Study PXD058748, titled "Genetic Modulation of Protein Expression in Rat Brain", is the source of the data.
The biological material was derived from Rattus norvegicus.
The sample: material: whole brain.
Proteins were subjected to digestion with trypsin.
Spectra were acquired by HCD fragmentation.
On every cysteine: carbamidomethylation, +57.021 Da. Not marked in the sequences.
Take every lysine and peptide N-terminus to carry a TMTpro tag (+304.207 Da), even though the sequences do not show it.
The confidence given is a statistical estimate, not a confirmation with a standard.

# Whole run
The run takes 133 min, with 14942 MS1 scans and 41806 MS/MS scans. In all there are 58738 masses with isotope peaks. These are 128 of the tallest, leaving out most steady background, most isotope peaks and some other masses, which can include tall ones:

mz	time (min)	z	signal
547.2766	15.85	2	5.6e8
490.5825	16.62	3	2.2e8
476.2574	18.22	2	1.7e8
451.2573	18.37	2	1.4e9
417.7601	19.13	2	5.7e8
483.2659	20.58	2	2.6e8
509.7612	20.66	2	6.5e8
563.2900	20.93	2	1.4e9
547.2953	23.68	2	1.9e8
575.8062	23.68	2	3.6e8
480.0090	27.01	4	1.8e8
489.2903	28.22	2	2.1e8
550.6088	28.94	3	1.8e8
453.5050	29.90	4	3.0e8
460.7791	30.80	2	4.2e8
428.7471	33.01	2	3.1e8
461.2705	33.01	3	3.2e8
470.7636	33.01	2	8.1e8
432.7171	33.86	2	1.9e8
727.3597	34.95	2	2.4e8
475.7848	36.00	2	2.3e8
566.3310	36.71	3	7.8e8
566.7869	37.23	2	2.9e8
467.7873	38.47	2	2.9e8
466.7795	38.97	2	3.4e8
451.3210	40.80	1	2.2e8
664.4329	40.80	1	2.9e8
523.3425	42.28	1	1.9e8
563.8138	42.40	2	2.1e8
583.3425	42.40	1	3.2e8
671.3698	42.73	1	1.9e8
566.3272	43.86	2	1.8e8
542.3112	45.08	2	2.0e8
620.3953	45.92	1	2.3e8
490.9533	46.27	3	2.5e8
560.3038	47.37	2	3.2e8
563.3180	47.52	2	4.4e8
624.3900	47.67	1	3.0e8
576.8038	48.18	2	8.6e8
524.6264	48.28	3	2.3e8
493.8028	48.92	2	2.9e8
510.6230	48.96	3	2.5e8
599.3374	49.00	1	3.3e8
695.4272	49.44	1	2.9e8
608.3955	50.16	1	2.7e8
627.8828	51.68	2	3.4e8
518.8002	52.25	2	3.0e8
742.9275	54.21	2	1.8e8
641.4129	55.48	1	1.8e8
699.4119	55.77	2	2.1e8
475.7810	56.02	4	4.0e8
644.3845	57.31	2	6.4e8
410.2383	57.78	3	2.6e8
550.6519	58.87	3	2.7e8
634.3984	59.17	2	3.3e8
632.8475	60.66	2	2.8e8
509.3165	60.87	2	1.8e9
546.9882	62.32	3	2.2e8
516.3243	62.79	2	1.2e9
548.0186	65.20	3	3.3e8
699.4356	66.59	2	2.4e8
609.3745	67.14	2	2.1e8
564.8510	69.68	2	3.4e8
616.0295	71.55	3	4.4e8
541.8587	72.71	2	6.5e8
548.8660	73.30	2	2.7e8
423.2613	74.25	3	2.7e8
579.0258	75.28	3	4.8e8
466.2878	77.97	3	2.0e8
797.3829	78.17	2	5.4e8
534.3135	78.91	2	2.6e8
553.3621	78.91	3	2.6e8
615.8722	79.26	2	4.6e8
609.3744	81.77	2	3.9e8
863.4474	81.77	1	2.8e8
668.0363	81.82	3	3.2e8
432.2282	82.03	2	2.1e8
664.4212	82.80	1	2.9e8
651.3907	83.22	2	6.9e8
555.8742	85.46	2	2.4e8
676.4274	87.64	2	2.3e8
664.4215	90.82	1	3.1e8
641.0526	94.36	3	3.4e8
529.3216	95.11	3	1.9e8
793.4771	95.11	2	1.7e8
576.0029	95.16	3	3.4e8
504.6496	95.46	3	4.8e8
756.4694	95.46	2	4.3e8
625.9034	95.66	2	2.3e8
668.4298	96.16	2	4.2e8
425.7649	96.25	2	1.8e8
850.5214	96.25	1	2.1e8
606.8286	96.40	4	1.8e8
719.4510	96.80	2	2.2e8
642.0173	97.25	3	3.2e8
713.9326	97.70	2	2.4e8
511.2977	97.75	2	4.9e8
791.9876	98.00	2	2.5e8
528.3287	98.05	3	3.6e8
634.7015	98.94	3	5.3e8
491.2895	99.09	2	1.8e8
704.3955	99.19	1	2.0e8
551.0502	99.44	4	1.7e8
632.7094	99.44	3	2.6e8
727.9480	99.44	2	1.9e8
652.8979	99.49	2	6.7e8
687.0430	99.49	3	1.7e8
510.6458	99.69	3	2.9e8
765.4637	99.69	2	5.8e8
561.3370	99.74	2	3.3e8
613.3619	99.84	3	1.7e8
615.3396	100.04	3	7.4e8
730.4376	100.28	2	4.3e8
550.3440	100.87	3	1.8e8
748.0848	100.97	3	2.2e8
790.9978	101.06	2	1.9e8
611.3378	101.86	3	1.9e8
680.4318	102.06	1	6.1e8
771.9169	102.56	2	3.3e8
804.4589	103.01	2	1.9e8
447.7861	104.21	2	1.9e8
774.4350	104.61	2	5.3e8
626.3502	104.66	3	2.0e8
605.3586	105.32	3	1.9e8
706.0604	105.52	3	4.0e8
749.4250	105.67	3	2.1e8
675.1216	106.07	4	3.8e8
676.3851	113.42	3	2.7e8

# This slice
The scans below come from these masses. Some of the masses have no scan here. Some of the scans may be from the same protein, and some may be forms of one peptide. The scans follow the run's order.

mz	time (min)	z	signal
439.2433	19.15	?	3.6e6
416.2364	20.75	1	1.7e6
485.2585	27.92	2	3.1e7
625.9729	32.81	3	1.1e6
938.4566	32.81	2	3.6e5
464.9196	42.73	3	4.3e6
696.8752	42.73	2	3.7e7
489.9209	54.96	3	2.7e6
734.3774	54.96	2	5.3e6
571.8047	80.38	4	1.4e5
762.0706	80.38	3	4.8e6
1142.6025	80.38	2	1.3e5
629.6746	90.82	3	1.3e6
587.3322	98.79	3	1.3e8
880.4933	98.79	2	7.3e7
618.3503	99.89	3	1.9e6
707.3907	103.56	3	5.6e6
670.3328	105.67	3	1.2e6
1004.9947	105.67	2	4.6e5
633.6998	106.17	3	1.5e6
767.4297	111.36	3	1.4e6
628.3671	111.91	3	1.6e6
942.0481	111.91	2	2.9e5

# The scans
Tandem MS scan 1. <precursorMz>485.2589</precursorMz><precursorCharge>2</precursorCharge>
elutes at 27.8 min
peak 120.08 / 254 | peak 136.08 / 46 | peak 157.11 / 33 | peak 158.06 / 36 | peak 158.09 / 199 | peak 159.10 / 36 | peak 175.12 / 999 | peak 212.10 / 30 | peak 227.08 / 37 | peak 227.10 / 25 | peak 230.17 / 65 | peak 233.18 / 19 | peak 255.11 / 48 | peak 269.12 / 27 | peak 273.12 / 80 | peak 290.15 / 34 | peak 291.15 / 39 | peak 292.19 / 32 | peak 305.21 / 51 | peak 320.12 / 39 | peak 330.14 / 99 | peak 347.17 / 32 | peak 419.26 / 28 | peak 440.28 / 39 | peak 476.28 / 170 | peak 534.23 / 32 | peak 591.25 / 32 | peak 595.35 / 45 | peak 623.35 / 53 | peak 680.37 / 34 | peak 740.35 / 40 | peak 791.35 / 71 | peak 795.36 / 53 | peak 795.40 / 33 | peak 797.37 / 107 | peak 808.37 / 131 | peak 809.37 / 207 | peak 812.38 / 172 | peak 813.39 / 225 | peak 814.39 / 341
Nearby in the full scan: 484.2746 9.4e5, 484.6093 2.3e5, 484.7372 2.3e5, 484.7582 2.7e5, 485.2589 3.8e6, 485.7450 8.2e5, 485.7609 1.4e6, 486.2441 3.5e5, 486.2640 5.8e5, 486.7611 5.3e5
Possible peptides:
  GGGFGDR (99%)
Interpreted peaks: {"imm(F)": 120.08, "y(1)-H2O": 157.11, "y(1)-NH3": 158.09, "y(1)": 175.12, "y(2)-NH3": 273.12, "y(2)": 290.15, "intact tag": 305.21, "int(FGD)": 320.12, "y(3)-NH3": 330.14, "y(3)": 347.17, "b(2)": 419.26, "b(3)": 476.28, "y(5)-NH3": 534.23, "y(6)-NH3": 591.25, "a(4)": 595.35, "b(4)": 623.35, "b(5)": 680.37, "b(6)": 795.40}

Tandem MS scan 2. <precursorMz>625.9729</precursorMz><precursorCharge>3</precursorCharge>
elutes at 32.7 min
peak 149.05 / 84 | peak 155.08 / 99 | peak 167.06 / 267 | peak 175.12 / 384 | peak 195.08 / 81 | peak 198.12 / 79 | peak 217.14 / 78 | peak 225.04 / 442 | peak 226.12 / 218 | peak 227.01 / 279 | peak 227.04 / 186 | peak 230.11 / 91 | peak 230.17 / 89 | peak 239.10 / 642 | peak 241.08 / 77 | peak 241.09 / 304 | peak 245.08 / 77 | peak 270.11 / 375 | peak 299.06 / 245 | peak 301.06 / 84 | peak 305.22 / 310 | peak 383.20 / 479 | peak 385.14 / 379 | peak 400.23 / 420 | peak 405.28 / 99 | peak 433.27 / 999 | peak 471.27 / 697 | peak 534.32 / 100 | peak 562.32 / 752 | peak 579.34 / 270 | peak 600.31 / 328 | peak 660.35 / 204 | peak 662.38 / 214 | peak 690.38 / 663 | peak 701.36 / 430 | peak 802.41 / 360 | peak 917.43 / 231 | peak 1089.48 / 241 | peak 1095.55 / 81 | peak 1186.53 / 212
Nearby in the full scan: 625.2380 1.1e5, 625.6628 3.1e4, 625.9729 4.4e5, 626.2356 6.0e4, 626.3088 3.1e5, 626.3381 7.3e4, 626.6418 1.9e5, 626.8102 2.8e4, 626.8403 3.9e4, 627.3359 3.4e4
Possible peptides:
  QEQPGDDTTEAPQR (99%)
Interpreted peaks: {"int(PG)": 155.08, "y(1)": 175.12, "int(QP-CO)": 198.12, "int(QP)": 226.12, "int(PGD)": 270.11, "intact tag": 305.22, "y(3)-NH3": 383.20, "int(PGDD)": 385.14, "y(3)": 400.23, "a(1)": 405.28, "b(1)": 433.27, "y(4)": 471.27, "a(2)": 534.32, "b(2)": 562.32, "y(5)": 600.31, "a(3)": 662.38, "b(3)": 690.38, "y(6)": 701.36, "y(7)": 802.41, "y(8)": 917.43, "y(10)": 1089.48, "y(11)": 1186.53}

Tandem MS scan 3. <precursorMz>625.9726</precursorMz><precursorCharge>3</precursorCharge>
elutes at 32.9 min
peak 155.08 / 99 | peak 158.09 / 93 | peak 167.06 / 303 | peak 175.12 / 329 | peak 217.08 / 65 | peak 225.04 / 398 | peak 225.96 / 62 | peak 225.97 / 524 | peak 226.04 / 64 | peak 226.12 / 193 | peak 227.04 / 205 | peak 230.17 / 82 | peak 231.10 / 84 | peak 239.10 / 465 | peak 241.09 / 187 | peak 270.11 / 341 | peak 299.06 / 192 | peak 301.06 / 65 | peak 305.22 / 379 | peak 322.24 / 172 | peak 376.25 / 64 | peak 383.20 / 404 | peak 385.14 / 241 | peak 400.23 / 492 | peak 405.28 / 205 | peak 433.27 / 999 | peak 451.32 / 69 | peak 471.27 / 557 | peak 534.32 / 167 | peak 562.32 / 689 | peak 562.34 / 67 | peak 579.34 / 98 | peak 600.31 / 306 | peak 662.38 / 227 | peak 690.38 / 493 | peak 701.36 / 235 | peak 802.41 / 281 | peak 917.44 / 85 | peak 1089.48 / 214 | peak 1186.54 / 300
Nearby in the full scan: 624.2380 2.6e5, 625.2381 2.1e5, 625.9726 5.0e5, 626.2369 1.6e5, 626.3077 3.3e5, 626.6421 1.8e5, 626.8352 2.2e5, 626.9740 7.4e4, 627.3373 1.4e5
Same precursor as scan 2 and at about the same time. Recurring here: scan 2's y(3), y(4), y(5), y(6), y(7), y(8), y(10) and y(11).
Possible peptides:
  QEQPGDDTTEAPQR (99%)
Interpreted peaks: {"int(PG)": 155.08, "y(1)-NH3": 158.09, "y(1)": 175.12, "int(DT)": 217.08, "int(QP)": 226.12, "int(TE)": 231.10, "int(PGD)": 270.11, "intact tag": 305.22, "y(3)-NH3": 383.20, "int(PGDD)": 385.14, "y(3)": 400.23, "a(1)": 405.28, "b(1)": 433.27, "y(4)": 471.27, "a(2)": 534.32, "b(2)": 562.32, "y(5)": 600.31, "a(3)": 662.38, "b(3)": 690.38, "y(6)": 701.36, "y(7)": 802.41, "y(8)": 917.44, "y(10)": 1089.48, "y(11)": 1186.54}

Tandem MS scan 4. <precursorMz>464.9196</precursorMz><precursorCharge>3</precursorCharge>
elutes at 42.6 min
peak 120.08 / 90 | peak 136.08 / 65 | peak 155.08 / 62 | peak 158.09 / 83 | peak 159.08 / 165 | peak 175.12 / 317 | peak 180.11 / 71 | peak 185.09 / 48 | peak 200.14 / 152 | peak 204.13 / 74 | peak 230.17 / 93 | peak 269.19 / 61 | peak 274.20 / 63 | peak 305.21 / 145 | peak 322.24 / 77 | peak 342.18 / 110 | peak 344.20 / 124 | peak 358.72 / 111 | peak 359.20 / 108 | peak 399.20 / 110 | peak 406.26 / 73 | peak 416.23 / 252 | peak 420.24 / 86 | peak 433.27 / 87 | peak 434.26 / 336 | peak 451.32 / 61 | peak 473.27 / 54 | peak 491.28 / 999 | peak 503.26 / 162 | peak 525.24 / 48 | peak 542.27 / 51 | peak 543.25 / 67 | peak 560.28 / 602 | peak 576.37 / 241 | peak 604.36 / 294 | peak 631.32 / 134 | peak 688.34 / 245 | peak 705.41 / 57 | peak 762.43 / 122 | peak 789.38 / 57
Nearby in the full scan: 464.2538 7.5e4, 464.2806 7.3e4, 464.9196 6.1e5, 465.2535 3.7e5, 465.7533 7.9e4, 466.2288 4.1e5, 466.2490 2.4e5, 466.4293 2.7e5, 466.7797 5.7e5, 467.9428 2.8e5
Possible peptides:
  EGLTGAGSGPSR (99%)
Interpreted peaks: {"int(GP)": 155.08, "y(1)-NH3": 158.09, "int(TG)": 159.08, "y(1)": 175.12, "y(3)²⁺": 180.11, "int(PS)": 185.09, "intact tag": 305.21, "y(3)-NH3": 342.18, "y(3)": 359.20, "y(4)-NH3": 399.20, "a(1)": 406.26, "y(4)": 416.23, "b(1)": 434.26, "b(2)-H2O": 473.27, "b(2)": 491.28, "y(5)": 503.26, "y(6)-H2O": 542.27, "y(6)-NH3": 543.25, "y(6)": 560.28, "a(3)": 576.37, "b(3)": 604.36, "y(7)": 631.32, "y(8)": 688.34, "b(4)": 705.41, "b(5)": 762.43, "y(9)": 789.38}

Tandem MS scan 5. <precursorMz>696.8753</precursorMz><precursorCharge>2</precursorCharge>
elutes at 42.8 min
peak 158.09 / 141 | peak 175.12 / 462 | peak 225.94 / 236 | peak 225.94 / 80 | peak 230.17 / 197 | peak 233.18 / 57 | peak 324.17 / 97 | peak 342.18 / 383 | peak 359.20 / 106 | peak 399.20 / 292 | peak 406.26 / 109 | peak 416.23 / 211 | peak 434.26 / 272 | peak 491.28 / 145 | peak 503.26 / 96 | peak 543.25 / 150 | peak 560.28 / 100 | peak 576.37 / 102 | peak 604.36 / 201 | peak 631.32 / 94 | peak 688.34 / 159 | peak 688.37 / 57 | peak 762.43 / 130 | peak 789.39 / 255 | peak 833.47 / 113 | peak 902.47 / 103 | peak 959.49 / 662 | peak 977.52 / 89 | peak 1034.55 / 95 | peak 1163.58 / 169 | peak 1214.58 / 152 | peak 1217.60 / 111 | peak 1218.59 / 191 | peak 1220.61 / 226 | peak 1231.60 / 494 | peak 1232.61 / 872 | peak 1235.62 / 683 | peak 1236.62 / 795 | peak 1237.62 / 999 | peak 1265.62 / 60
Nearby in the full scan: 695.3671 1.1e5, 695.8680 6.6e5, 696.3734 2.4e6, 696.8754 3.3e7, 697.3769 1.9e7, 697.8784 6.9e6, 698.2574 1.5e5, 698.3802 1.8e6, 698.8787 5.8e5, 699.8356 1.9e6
The same neutral mass as scan 4, at another charge and at about the same time. The peaks in common include that scan's y(1), y(3), y(4), y(5), y(6), y(7), y(8) and y(9).
Possible peptides:
  EGLTGAGSGPSR (99%)
Interpreted peaks: {"y(1)-NH3": 158.09, "y(1)": 175.12, "y(3)-NH3": 342.18, "y(3)": 359.20, "y(4)-NH3": 399.20, "a(1)": 406.26, "y(4)": 416.23, "b(1)": 434.26, "b(2)": 491.28, "y(5)": 503.26, "y(6)-NH3": 543.25, "y(6)": 560.28, "a(3)": 576.37, "b(3)": 604.36, "y(7)": 631.32, "y(8)": 688.34, "b(5)": 762.43, "y(9)": 789.39, "b(6)": 833.47, "y(10)": 902.47, "y(11)": 959.49, "b(8)": 977.52, "b(9)": 1034.55}

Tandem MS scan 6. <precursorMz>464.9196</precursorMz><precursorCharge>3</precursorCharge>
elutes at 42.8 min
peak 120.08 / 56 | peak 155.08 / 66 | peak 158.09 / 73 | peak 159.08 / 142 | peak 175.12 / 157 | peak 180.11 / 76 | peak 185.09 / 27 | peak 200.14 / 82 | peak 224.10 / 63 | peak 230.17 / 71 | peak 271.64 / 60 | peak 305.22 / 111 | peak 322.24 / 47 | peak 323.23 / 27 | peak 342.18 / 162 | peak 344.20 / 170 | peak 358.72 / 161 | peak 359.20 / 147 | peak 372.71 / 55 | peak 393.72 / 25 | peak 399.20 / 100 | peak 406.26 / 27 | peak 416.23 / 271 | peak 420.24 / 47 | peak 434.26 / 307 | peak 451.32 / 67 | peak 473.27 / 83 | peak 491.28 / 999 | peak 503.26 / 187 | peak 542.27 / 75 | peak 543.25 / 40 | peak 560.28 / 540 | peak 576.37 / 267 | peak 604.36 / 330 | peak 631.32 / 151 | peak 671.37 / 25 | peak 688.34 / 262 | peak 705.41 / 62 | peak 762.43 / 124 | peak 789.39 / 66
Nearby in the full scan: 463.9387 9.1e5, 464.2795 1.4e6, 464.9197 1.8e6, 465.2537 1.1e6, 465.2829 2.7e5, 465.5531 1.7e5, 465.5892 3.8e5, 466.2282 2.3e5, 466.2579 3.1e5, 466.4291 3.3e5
Same precursor as scan 4 and at about the same time. Recurring here: scan 4's y(3), y(3)²⁺, y(4), y(5), y(6), y(7), y(8) and y(9).
Possible peptides:
  EGLTGAGSGPSR (99%)
Interpreted peaks: {"int(GP)": 155.08, "y(1)-NH3": 158.09, "int(TG)": 159.08, "y(1)": 175.12, "y(3)²⁺": 180.11, "int(PS)": 185.09, "y(6)-H2O²⁺": 271.64, "intact tag": 305.22, "y(3)-NH3": 342.18, "y(3)": 359.20, "y(4)-NH3": 399.20, "a(1)": 406.26, "y(4)": 416.23, "b(1)": 434.26, "b(2)-H2O": 473.27, "b(2)": 491.28, "y(5)": 503.26, "y(6)-H2O": 542.27, "y(6)-NH3": 543.25, "y(6)": 560.28, "a(3)": 576.37, "b(3)": 604.36, "y(7)": 631.32, "y(8)": 688.34, "b(4)": 705.41, "b(5)": 762.43, "y(9)": 789.39}

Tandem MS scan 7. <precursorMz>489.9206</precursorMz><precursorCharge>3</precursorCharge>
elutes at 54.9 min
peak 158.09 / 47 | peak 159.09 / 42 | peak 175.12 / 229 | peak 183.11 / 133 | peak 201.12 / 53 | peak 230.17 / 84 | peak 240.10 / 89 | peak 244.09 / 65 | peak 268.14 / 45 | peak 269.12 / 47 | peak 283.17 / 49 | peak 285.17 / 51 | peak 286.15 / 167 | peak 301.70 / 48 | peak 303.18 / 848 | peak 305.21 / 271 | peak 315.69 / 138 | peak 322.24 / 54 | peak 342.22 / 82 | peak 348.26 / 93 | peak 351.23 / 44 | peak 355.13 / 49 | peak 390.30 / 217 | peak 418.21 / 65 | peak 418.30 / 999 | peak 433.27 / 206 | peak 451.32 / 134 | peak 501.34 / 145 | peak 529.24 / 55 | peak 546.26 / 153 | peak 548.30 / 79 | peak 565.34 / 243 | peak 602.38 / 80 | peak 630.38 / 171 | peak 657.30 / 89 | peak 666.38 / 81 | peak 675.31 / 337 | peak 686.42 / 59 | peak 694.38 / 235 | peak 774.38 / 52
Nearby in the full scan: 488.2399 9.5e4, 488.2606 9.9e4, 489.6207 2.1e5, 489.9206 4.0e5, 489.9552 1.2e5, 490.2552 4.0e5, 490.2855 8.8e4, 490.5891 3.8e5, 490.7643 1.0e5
Possible peptides:
  LM(+15.99)EVEQDQR (99%)
Interpreted peaks: {"y(1)-NH3": 158.09, "y(1)": 175.12, "int(QD)": 244.09, "y(2)-H2O": 285.17, "y(2)-NH3": 286.15, "y(2)": 303.18, "intact tag": 305.21, "a(1)": 390.30, "y(3)": 418.21, "b(1)": 418.30, "b(2)-CH4SO": 501.34, "y(4)-NH3": 529.24, "y(4)": 546.26, "b(2)": 565.34, "b(3)-CH4SO": 630.38, "y(5)-H2O": 657.30, "a(3)": 666.38, "y(5)": 675.31, "b(3)": 694.38, "y(6)": 774.38}

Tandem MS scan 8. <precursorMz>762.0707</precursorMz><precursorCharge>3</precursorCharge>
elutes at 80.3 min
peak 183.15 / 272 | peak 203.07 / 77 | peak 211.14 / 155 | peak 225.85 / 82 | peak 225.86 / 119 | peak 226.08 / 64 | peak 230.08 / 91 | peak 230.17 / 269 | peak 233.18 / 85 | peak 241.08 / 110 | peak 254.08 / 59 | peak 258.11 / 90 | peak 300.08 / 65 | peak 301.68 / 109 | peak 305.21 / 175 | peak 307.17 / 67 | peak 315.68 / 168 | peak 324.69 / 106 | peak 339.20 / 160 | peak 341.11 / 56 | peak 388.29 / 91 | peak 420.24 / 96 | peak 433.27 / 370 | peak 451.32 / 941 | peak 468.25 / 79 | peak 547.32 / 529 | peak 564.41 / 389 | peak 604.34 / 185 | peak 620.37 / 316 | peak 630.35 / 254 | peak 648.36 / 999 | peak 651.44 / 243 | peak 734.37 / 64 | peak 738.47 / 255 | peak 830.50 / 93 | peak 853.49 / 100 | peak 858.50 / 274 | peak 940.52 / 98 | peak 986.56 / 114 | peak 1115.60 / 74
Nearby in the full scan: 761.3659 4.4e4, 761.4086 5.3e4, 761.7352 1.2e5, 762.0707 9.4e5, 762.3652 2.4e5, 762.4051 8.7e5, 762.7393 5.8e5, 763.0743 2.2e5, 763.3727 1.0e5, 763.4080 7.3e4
Possible peptides:
  QNTPLQENDSDSSLK (99%)
Interpreted peaks: {"int(PL-CO)": 183.15, "int(DS)": 203.07, "int(PL)": 211.14, "int(ND)": 230.08, "int(QE)": 258.11, "intact tag": 305.21, "int(PLQ)": 339.20, "b(1)": 433.27, "y(1)": 451.32, "int(PLQE)": 468.25, "b(2)": 547.32, "y(2)": 564.41, "a(3)": 620.37, "b(3)-H2O": 630.35, "b(3)": 648.36, "y(3)": 651.44, "y(4)": 738.47, "a(5)": 830.50, "y(5)": 853.49, "b(5)": 858.50, "y(6)": 940.52, "b(6)": 986.56, "b(7)": 1115.60}

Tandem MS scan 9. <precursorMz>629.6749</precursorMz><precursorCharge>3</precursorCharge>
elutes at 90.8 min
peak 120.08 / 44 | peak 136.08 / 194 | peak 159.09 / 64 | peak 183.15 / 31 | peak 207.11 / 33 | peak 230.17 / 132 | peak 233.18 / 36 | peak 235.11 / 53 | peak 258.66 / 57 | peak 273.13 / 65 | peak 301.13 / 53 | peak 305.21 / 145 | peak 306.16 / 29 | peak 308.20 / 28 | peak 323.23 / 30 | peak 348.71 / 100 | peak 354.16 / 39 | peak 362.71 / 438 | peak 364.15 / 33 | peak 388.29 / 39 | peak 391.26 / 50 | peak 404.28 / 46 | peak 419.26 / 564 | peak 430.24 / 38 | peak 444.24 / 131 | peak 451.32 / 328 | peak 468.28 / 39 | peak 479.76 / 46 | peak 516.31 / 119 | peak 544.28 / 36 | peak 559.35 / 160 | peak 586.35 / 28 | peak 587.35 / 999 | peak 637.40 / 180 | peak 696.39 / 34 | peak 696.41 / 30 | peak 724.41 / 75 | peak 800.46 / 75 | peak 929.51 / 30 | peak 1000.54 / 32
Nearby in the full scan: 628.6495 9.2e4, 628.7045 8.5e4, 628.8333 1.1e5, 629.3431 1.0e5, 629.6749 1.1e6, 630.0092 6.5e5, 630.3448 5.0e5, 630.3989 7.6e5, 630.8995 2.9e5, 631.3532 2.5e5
Possible peptides:
  NPAHYAEYWK (99%)
Interpreted peaks: {"imm(Y)": 136.08, "imm(W)": 159.09, "int(YA-CO)": 207.11, "int(YA)": 235.11, "int(HY-CO)": 273.13, "int(HY)": 301.13, "intact tag": 305.21, "int(PAH)": 306.16, "b(4)²⁺": 362.71, "int(YAE)": 364.15, "a(1)": 391.26, "b(1)": 419.26, "b(5)²⁺": 444.24, "y(1)": 451.32, "b(6)²⁺": 479.76, "b(2)": 516.31, "b(7)²⁺": 544.28, "a(3)": 559.35, "b(3)": 587.35, "y(2)": 637.40, "a(4)": 696.41, "b(4)": 724.41, "y(3)": 800.46, "y(4)": 929.51, "y(5)": 1000.54}

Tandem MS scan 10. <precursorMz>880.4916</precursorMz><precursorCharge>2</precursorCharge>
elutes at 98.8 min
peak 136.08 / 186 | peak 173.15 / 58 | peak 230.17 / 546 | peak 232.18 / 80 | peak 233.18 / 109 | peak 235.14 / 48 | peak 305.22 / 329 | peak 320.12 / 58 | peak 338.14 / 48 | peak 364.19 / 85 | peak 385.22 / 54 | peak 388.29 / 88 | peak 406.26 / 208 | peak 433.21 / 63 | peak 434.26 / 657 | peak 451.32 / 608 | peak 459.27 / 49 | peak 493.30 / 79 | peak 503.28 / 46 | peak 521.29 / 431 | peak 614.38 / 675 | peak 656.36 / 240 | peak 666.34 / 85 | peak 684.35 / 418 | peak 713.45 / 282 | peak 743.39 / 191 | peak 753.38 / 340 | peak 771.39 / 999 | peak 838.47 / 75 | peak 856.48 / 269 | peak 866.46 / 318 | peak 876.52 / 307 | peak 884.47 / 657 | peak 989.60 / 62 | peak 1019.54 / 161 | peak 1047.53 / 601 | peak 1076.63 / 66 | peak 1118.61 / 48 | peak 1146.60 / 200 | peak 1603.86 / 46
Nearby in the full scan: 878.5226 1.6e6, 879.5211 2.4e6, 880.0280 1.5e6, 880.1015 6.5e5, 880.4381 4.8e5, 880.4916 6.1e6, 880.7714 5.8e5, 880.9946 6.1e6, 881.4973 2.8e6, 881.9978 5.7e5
Possible peptides:
  ESYSIYVYK (99%)
Interpreted peaks: {"imm(Y)": 136.08, "intact tag": 305.22, "int(SYS-H2O)": 320.12, "int(SYS)": 338.14, "int(YSI)": 364.19, "a(1)": 406.26, "b(1)": 434.26, "y(1)": 451.32, "a(2)": 493.30, "b(2)-H2O": 503.28, "b(2)": 521.29, "y(2)": 614.38, "a(3)": 656.36, "b(3)-H2O": 666.34, "b(3)": 684.35, "y(3)": 713.45, "a(4)": 743.39, "b(4)-H2O": 753.38, "b(4)": 771.39, "a(5)": 856.48, "b(5)-H2O": 866.46, "y(4)": 876.52, "b(5)": 884.47, "y(5)": 989.60, "a(6)": 1019.54, "b(6)": 1047.53, "y(6)": 1076.63, "a(7)": 1118.61, "b(7)": 1146.60}

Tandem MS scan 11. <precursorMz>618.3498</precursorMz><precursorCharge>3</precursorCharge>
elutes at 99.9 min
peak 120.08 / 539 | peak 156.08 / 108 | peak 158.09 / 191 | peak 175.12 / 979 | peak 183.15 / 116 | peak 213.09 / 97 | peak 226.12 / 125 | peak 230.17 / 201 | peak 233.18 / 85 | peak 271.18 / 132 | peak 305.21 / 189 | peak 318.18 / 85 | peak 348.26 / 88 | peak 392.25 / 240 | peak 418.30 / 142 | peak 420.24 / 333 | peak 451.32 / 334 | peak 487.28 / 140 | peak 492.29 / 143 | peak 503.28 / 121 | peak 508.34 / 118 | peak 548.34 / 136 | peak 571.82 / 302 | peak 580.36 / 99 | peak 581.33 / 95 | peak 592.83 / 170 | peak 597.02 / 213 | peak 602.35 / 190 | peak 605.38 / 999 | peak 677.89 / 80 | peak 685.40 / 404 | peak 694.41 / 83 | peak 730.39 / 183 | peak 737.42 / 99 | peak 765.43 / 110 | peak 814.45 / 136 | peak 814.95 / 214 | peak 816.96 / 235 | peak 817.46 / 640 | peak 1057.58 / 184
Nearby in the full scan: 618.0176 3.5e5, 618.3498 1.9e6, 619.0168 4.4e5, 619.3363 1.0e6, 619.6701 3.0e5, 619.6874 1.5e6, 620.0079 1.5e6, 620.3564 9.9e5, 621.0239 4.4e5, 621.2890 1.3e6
Possible peptides:
  DM(+15.99)VITRPDIGFLR (99%)
Interpreted peaks: {"imm(F)": 120.08, "y(1)-NH3": 158.09, "y(1)": 175.12, "int(PD)": 213.09, "y(2)-NH3": 271.18, "intact tag": 305.21, "int(IGF)": 318.18, "a(1)": 392.25, "b(1)": 420.24, "y(8)²⁺": 487.28, "y(4)": 492.29, "b(2)-CH4SO": 503.28, "parent-CH4SO³⁺": 597.02, "b(3)-CH4SO": 602.35, "y(5)": 605.38, "y(7)": 817.46, "y(9)-NH3": 1057.58}

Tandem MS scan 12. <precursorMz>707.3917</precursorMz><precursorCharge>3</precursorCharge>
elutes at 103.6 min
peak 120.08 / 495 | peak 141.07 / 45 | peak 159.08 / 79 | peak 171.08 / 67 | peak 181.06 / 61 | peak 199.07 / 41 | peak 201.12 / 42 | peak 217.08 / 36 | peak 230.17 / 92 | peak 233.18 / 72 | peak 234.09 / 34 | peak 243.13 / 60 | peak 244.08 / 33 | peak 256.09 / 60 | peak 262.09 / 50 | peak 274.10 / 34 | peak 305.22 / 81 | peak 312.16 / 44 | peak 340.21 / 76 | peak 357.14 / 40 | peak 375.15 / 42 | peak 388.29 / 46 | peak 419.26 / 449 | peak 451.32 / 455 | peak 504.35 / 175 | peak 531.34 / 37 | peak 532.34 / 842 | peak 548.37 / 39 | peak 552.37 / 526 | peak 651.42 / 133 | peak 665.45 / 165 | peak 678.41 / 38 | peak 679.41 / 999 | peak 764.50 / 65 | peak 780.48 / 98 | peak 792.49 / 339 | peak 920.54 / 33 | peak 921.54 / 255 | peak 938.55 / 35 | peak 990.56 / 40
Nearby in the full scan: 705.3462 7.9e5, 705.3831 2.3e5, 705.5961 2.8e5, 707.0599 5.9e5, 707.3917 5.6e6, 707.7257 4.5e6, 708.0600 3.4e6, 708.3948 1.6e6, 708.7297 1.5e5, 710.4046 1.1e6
Possible peptides:
  NIFIECTGTDLTK (99%)
Interpreted peaks: {"imm(F)": 120.08, "int(TG-H2O)": 141.07, "int(TG)": 159.08, "int(TD-H2O)": 199.07, "int(TD)": 217.08, "int(CT-CO)": 234.09, "int(IE)": 243.13, "int(CT-H2O)": 244.08, "int(GTD-H2O)": 256.09, "int(CT)": 262.09, "int(GTD)": 274.10, "intact tag": 305.22, "int(TGTD)": 375.15, "b(1)": 419.26, "y(1)": 451.32, "a(2)": 504.35, "b(2)": 532.34, "y(2)": 552.37, "a(3)": 651.42, "y(3)": 665.45, "b(3)": 679.41, "a(4)": 764.50, "y(4)": 780.48, "b(4)": 792.49, "y(6)-H2O": 920.54, "b(5)": 921.54, "y(6)": 938.55}

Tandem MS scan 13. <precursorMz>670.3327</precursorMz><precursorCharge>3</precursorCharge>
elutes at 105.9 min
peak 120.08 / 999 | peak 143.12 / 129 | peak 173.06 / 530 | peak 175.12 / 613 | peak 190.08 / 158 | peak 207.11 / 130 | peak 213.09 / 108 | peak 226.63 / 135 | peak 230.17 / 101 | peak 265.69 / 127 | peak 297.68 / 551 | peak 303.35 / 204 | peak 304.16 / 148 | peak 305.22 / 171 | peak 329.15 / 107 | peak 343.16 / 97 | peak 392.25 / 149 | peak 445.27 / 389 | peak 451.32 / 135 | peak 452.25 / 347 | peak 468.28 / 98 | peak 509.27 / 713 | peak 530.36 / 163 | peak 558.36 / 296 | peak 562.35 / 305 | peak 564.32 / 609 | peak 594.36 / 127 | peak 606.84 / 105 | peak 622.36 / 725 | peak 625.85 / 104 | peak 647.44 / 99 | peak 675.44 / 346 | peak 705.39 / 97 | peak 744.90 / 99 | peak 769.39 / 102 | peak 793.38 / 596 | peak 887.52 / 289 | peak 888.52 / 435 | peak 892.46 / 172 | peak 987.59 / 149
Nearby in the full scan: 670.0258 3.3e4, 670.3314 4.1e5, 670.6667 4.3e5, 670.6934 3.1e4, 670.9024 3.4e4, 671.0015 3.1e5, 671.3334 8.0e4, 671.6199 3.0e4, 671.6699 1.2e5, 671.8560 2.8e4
Possible peptides:
  M(+15.99)GIM(+15.99)NSFVNDIFER (99%)
Interpreted peaks: {"imm(F)": 120.08, "y(1)": 175.12, "y(2)": 304.16, "intact tag": 305.22, "int(VND)": 329.15, "int(NDI)": 343.16, "b(2)-CH4SO": 445.27, "b(1)": 452.25, "b(2)": 509.27, "b(3)-CH4SO": 558.36, "y(4)": 564.32, "a(3)": 594.36, "b(3)": 622.36, "b(4)-CH4SO": 705.39, "b(4)": 769.39, "y(6)": 793.38, "y(7)": 892.46}

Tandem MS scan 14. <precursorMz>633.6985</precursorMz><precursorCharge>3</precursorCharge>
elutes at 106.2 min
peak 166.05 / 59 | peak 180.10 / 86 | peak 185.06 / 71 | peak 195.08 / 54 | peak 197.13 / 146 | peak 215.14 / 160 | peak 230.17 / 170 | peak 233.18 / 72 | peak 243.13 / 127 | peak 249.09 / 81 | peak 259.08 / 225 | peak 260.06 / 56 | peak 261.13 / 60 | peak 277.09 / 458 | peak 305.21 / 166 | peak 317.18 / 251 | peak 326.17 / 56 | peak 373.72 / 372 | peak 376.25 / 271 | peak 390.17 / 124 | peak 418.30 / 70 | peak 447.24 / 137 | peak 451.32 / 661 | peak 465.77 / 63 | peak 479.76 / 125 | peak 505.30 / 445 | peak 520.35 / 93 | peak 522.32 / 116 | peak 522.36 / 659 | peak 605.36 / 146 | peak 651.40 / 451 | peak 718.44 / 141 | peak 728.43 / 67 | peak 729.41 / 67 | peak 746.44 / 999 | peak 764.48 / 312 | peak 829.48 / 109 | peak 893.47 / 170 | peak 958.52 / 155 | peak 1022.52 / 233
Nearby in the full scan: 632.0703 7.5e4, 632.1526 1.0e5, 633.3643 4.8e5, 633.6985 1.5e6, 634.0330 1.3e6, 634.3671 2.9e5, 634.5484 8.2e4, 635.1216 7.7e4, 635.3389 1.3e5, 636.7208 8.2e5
Possible peptides:
  AEQLM(+15.99)EILEAK (99%)
Interpreted peaks: {"int(EI-CO)": 215.14, "int(EI)": 243.13, "int(M(+15.99)E-CO)": 249.09, "int(M(+15.99)E-H2O)": 259.08, "int(LM(+15.99))": 261.13, "int(M(+15.99)E)": 277.09, "intact tag": 305.21, "b(1)": 376.25, "int(LM(+15.99)E)": 390.17, "y(1)": 451.32, "b(2)": 505.30, "y(2)": 522.36, "a(3)": 605.36, "y(3)": 651.40, "a(4)": 718.44, "b(4)-H2O": 728.43, "b(4)-NH3": 729.41, "b(4)": 746.44, "y(4)": 764.48, "b(5)-CH4SO": 829.48, "b(5)": 893.47, "b(6)-CH4SO": 958.52, "b(6)": 1022.52}

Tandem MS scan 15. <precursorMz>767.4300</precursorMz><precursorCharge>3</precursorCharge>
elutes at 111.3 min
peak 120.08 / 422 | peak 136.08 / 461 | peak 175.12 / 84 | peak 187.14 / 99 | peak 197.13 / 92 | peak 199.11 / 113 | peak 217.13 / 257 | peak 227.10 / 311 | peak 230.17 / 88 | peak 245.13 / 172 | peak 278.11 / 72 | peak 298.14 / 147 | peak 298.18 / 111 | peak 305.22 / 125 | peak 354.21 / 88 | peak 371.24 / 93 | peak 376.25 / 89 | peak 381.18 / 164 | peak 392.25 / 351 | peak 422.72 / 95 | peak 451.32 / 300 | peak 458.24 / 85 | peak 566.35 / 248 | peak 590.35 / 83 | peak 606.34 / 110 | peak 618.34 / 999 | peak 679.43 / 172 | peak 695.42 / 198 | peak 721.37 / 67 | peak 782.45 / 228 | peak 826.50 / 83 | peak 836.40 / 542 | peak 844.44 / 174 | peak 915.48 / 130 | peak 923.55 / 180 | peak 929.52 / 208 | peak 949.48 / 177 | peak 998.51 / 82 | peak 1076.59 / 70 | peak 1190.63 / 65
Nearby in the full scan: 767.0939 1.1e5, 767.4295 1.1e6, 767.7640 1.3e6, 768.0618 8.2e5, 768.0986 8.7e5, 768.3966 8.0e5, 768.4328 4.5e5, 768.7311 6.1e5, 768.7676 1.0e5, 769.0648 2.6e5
Possible peptides:
  SPEPEATLTFPFLDK (99%)
Interpreted peaks: {"imm(F)": 120.08, "int(PE-CO)": 199.11, "int(FP-CO)": 217.13, "int(PE)": 227.10, "int(FP)": 245.13, "int(PEA)": 298.14, "intact tag": 305.22, "b(1)": 392.25, "y(1)": 451.32, "y(2)": 566.35, "a(3)": 590.35, "b(3)": 618.34, "y(3)": 679.43, "y(4)": 826.50, "b(5)": 844.44, "b(6)": 915.48, "y(5)": 923.55, "b(7)-H2O": 998.51}

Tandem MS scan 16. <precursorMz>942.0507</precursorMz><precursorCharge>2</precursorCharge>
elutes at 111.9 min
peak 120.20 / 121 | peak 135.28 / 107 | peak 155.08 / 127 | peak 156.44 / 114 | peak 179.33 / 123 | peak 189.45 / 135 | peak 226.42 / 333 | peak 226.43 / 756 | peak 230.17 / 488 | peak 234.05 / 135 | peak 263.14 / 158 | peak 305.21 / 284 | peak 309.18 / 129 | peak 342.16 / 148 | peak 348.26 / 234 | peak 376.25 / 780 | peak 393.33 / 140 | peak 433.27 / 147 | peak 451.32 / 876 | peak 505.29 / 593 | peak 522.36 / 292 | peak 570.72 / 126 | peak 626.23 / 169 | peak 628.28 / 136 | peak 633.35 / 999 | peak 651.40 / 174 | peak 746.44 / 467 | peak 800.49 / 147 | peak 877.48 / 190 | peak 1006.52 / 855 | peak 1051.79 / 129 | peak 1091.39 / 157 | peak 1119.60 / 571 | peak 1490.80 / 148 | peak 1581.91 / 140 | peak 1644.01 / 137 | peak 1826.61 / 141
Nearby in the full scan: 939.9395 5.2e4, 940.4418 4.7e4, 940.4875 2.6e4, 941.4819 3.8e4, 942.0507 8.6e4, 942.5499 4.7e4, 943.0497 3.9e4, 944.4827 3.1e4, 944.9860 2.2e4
Relative to scan 14, the neutral mass is about 15.99 Da lighter. Shared peaks include scan 14's b(1), b(2), b(4), y(1), y(2) and y(3). Moved by the same mass: scan 14's b(5) to 877.48, b(6) to 1006.52.
Possible peptides:
  AEQLMEILEAK (99%)
Interpreted peaks: {"intact tag": 305.21, "a(1)": 348.26, "b(1)": 376.25, "y(1)": 451.32, "b(2)": 505.29, "y(2)": 522.36, "b(3)": 633.35, "y(3)": 651.40, "b(4)": 746.44, "b(5)": 877.48, "b(6)": 1006.52, "b(7)": 1119.60, "y(10)-NH3": 1490.80}

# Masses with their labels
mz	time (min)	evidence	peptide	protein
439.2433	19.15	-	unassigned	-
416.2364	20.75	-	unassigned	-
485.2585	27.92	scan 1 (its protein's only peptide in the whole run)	GGGFGDR	Ddx17 (rests on one peptide)
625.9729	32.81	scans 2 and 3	QEQPGDDTTEAPQR	Os9
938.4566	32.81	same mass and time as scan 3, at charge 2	QEQPGDDTTEAPQR	Os9
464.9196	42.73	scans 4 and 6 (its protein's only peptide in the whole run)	EGLTGAGSGPSR	Dnajb2 (rests on one peptide)
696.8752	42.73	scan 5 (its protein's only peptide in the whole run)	EGLTGAGSGPSR	Dnajb2 (rests on one peptide)
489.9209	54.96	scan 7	LM(+15.99)EVEQDQR	Camkv
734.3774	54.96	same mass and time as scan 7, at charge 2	LM(+15.99)EVEQDQR	Camkv
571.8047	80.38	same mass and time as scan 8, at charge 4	QNTPLQENDSDSSLK	Limch1
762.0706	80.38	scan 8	QNTPLQENDSDSSLK	Limch1
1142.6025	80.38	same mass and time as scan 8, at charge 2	QNTPLQENDSDSSLK	Limch1
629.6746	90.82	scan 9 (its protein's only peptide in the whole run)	NPAHYAEYWK	Eci1 (rests on one peptide)
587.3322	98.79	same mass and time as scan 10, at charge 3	ESYSIYVYK	a variant or close relative of Histone H2B type 1 (Q00715)
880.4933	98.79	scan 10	ESYSIYVYK	a variant or close relative of Histone H2B type 1 (Q00715)
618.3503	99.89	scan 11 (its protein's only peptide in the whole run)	DM(+15.99)VITRPDIGFLR	Clvs2 (rests on one peptide)
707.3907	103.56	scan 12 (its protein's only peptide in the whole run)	NIFIECTGTDLTK	Farsb (rests on one peptide)
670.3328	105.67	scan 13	M(+15.99)GIM(+15.99)NSFVNDIFER	Histone H2B type 1 (Q00715)
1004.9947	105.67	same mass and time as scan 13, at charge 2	M(+15.99)GIM(+15.99)NSFVNDIFER	Histone H2B type 1 (Q00715)
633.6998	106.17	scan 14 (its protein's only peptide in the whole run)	AEQLM(+15.99)EILEAK	Cyp46a1 (rests on one peptide)
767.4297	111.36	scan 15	SPEPEATLTFPFLDK	Limch1
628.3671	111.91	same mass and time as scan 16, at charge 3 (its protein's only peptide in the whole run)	AEQLMEILEAK	Cyp46a1 (rests on one peptide)
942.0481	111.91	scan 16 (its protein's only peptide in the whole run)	AEQLMEILEAK	Cyp46a1 (rests on one peptide)

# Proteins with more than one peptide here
- Scans 8 and 15: 2 peptides of LIM and calponin homology domains 1 (Limch1, A0A8I5XVC5). These scans cover residues 1170-1184 and 1346-1360 of its 1561 residues.
- Scans 10 and 13: 2 peptides of Histone H2B type 1 (Q00715) or of its close relatives.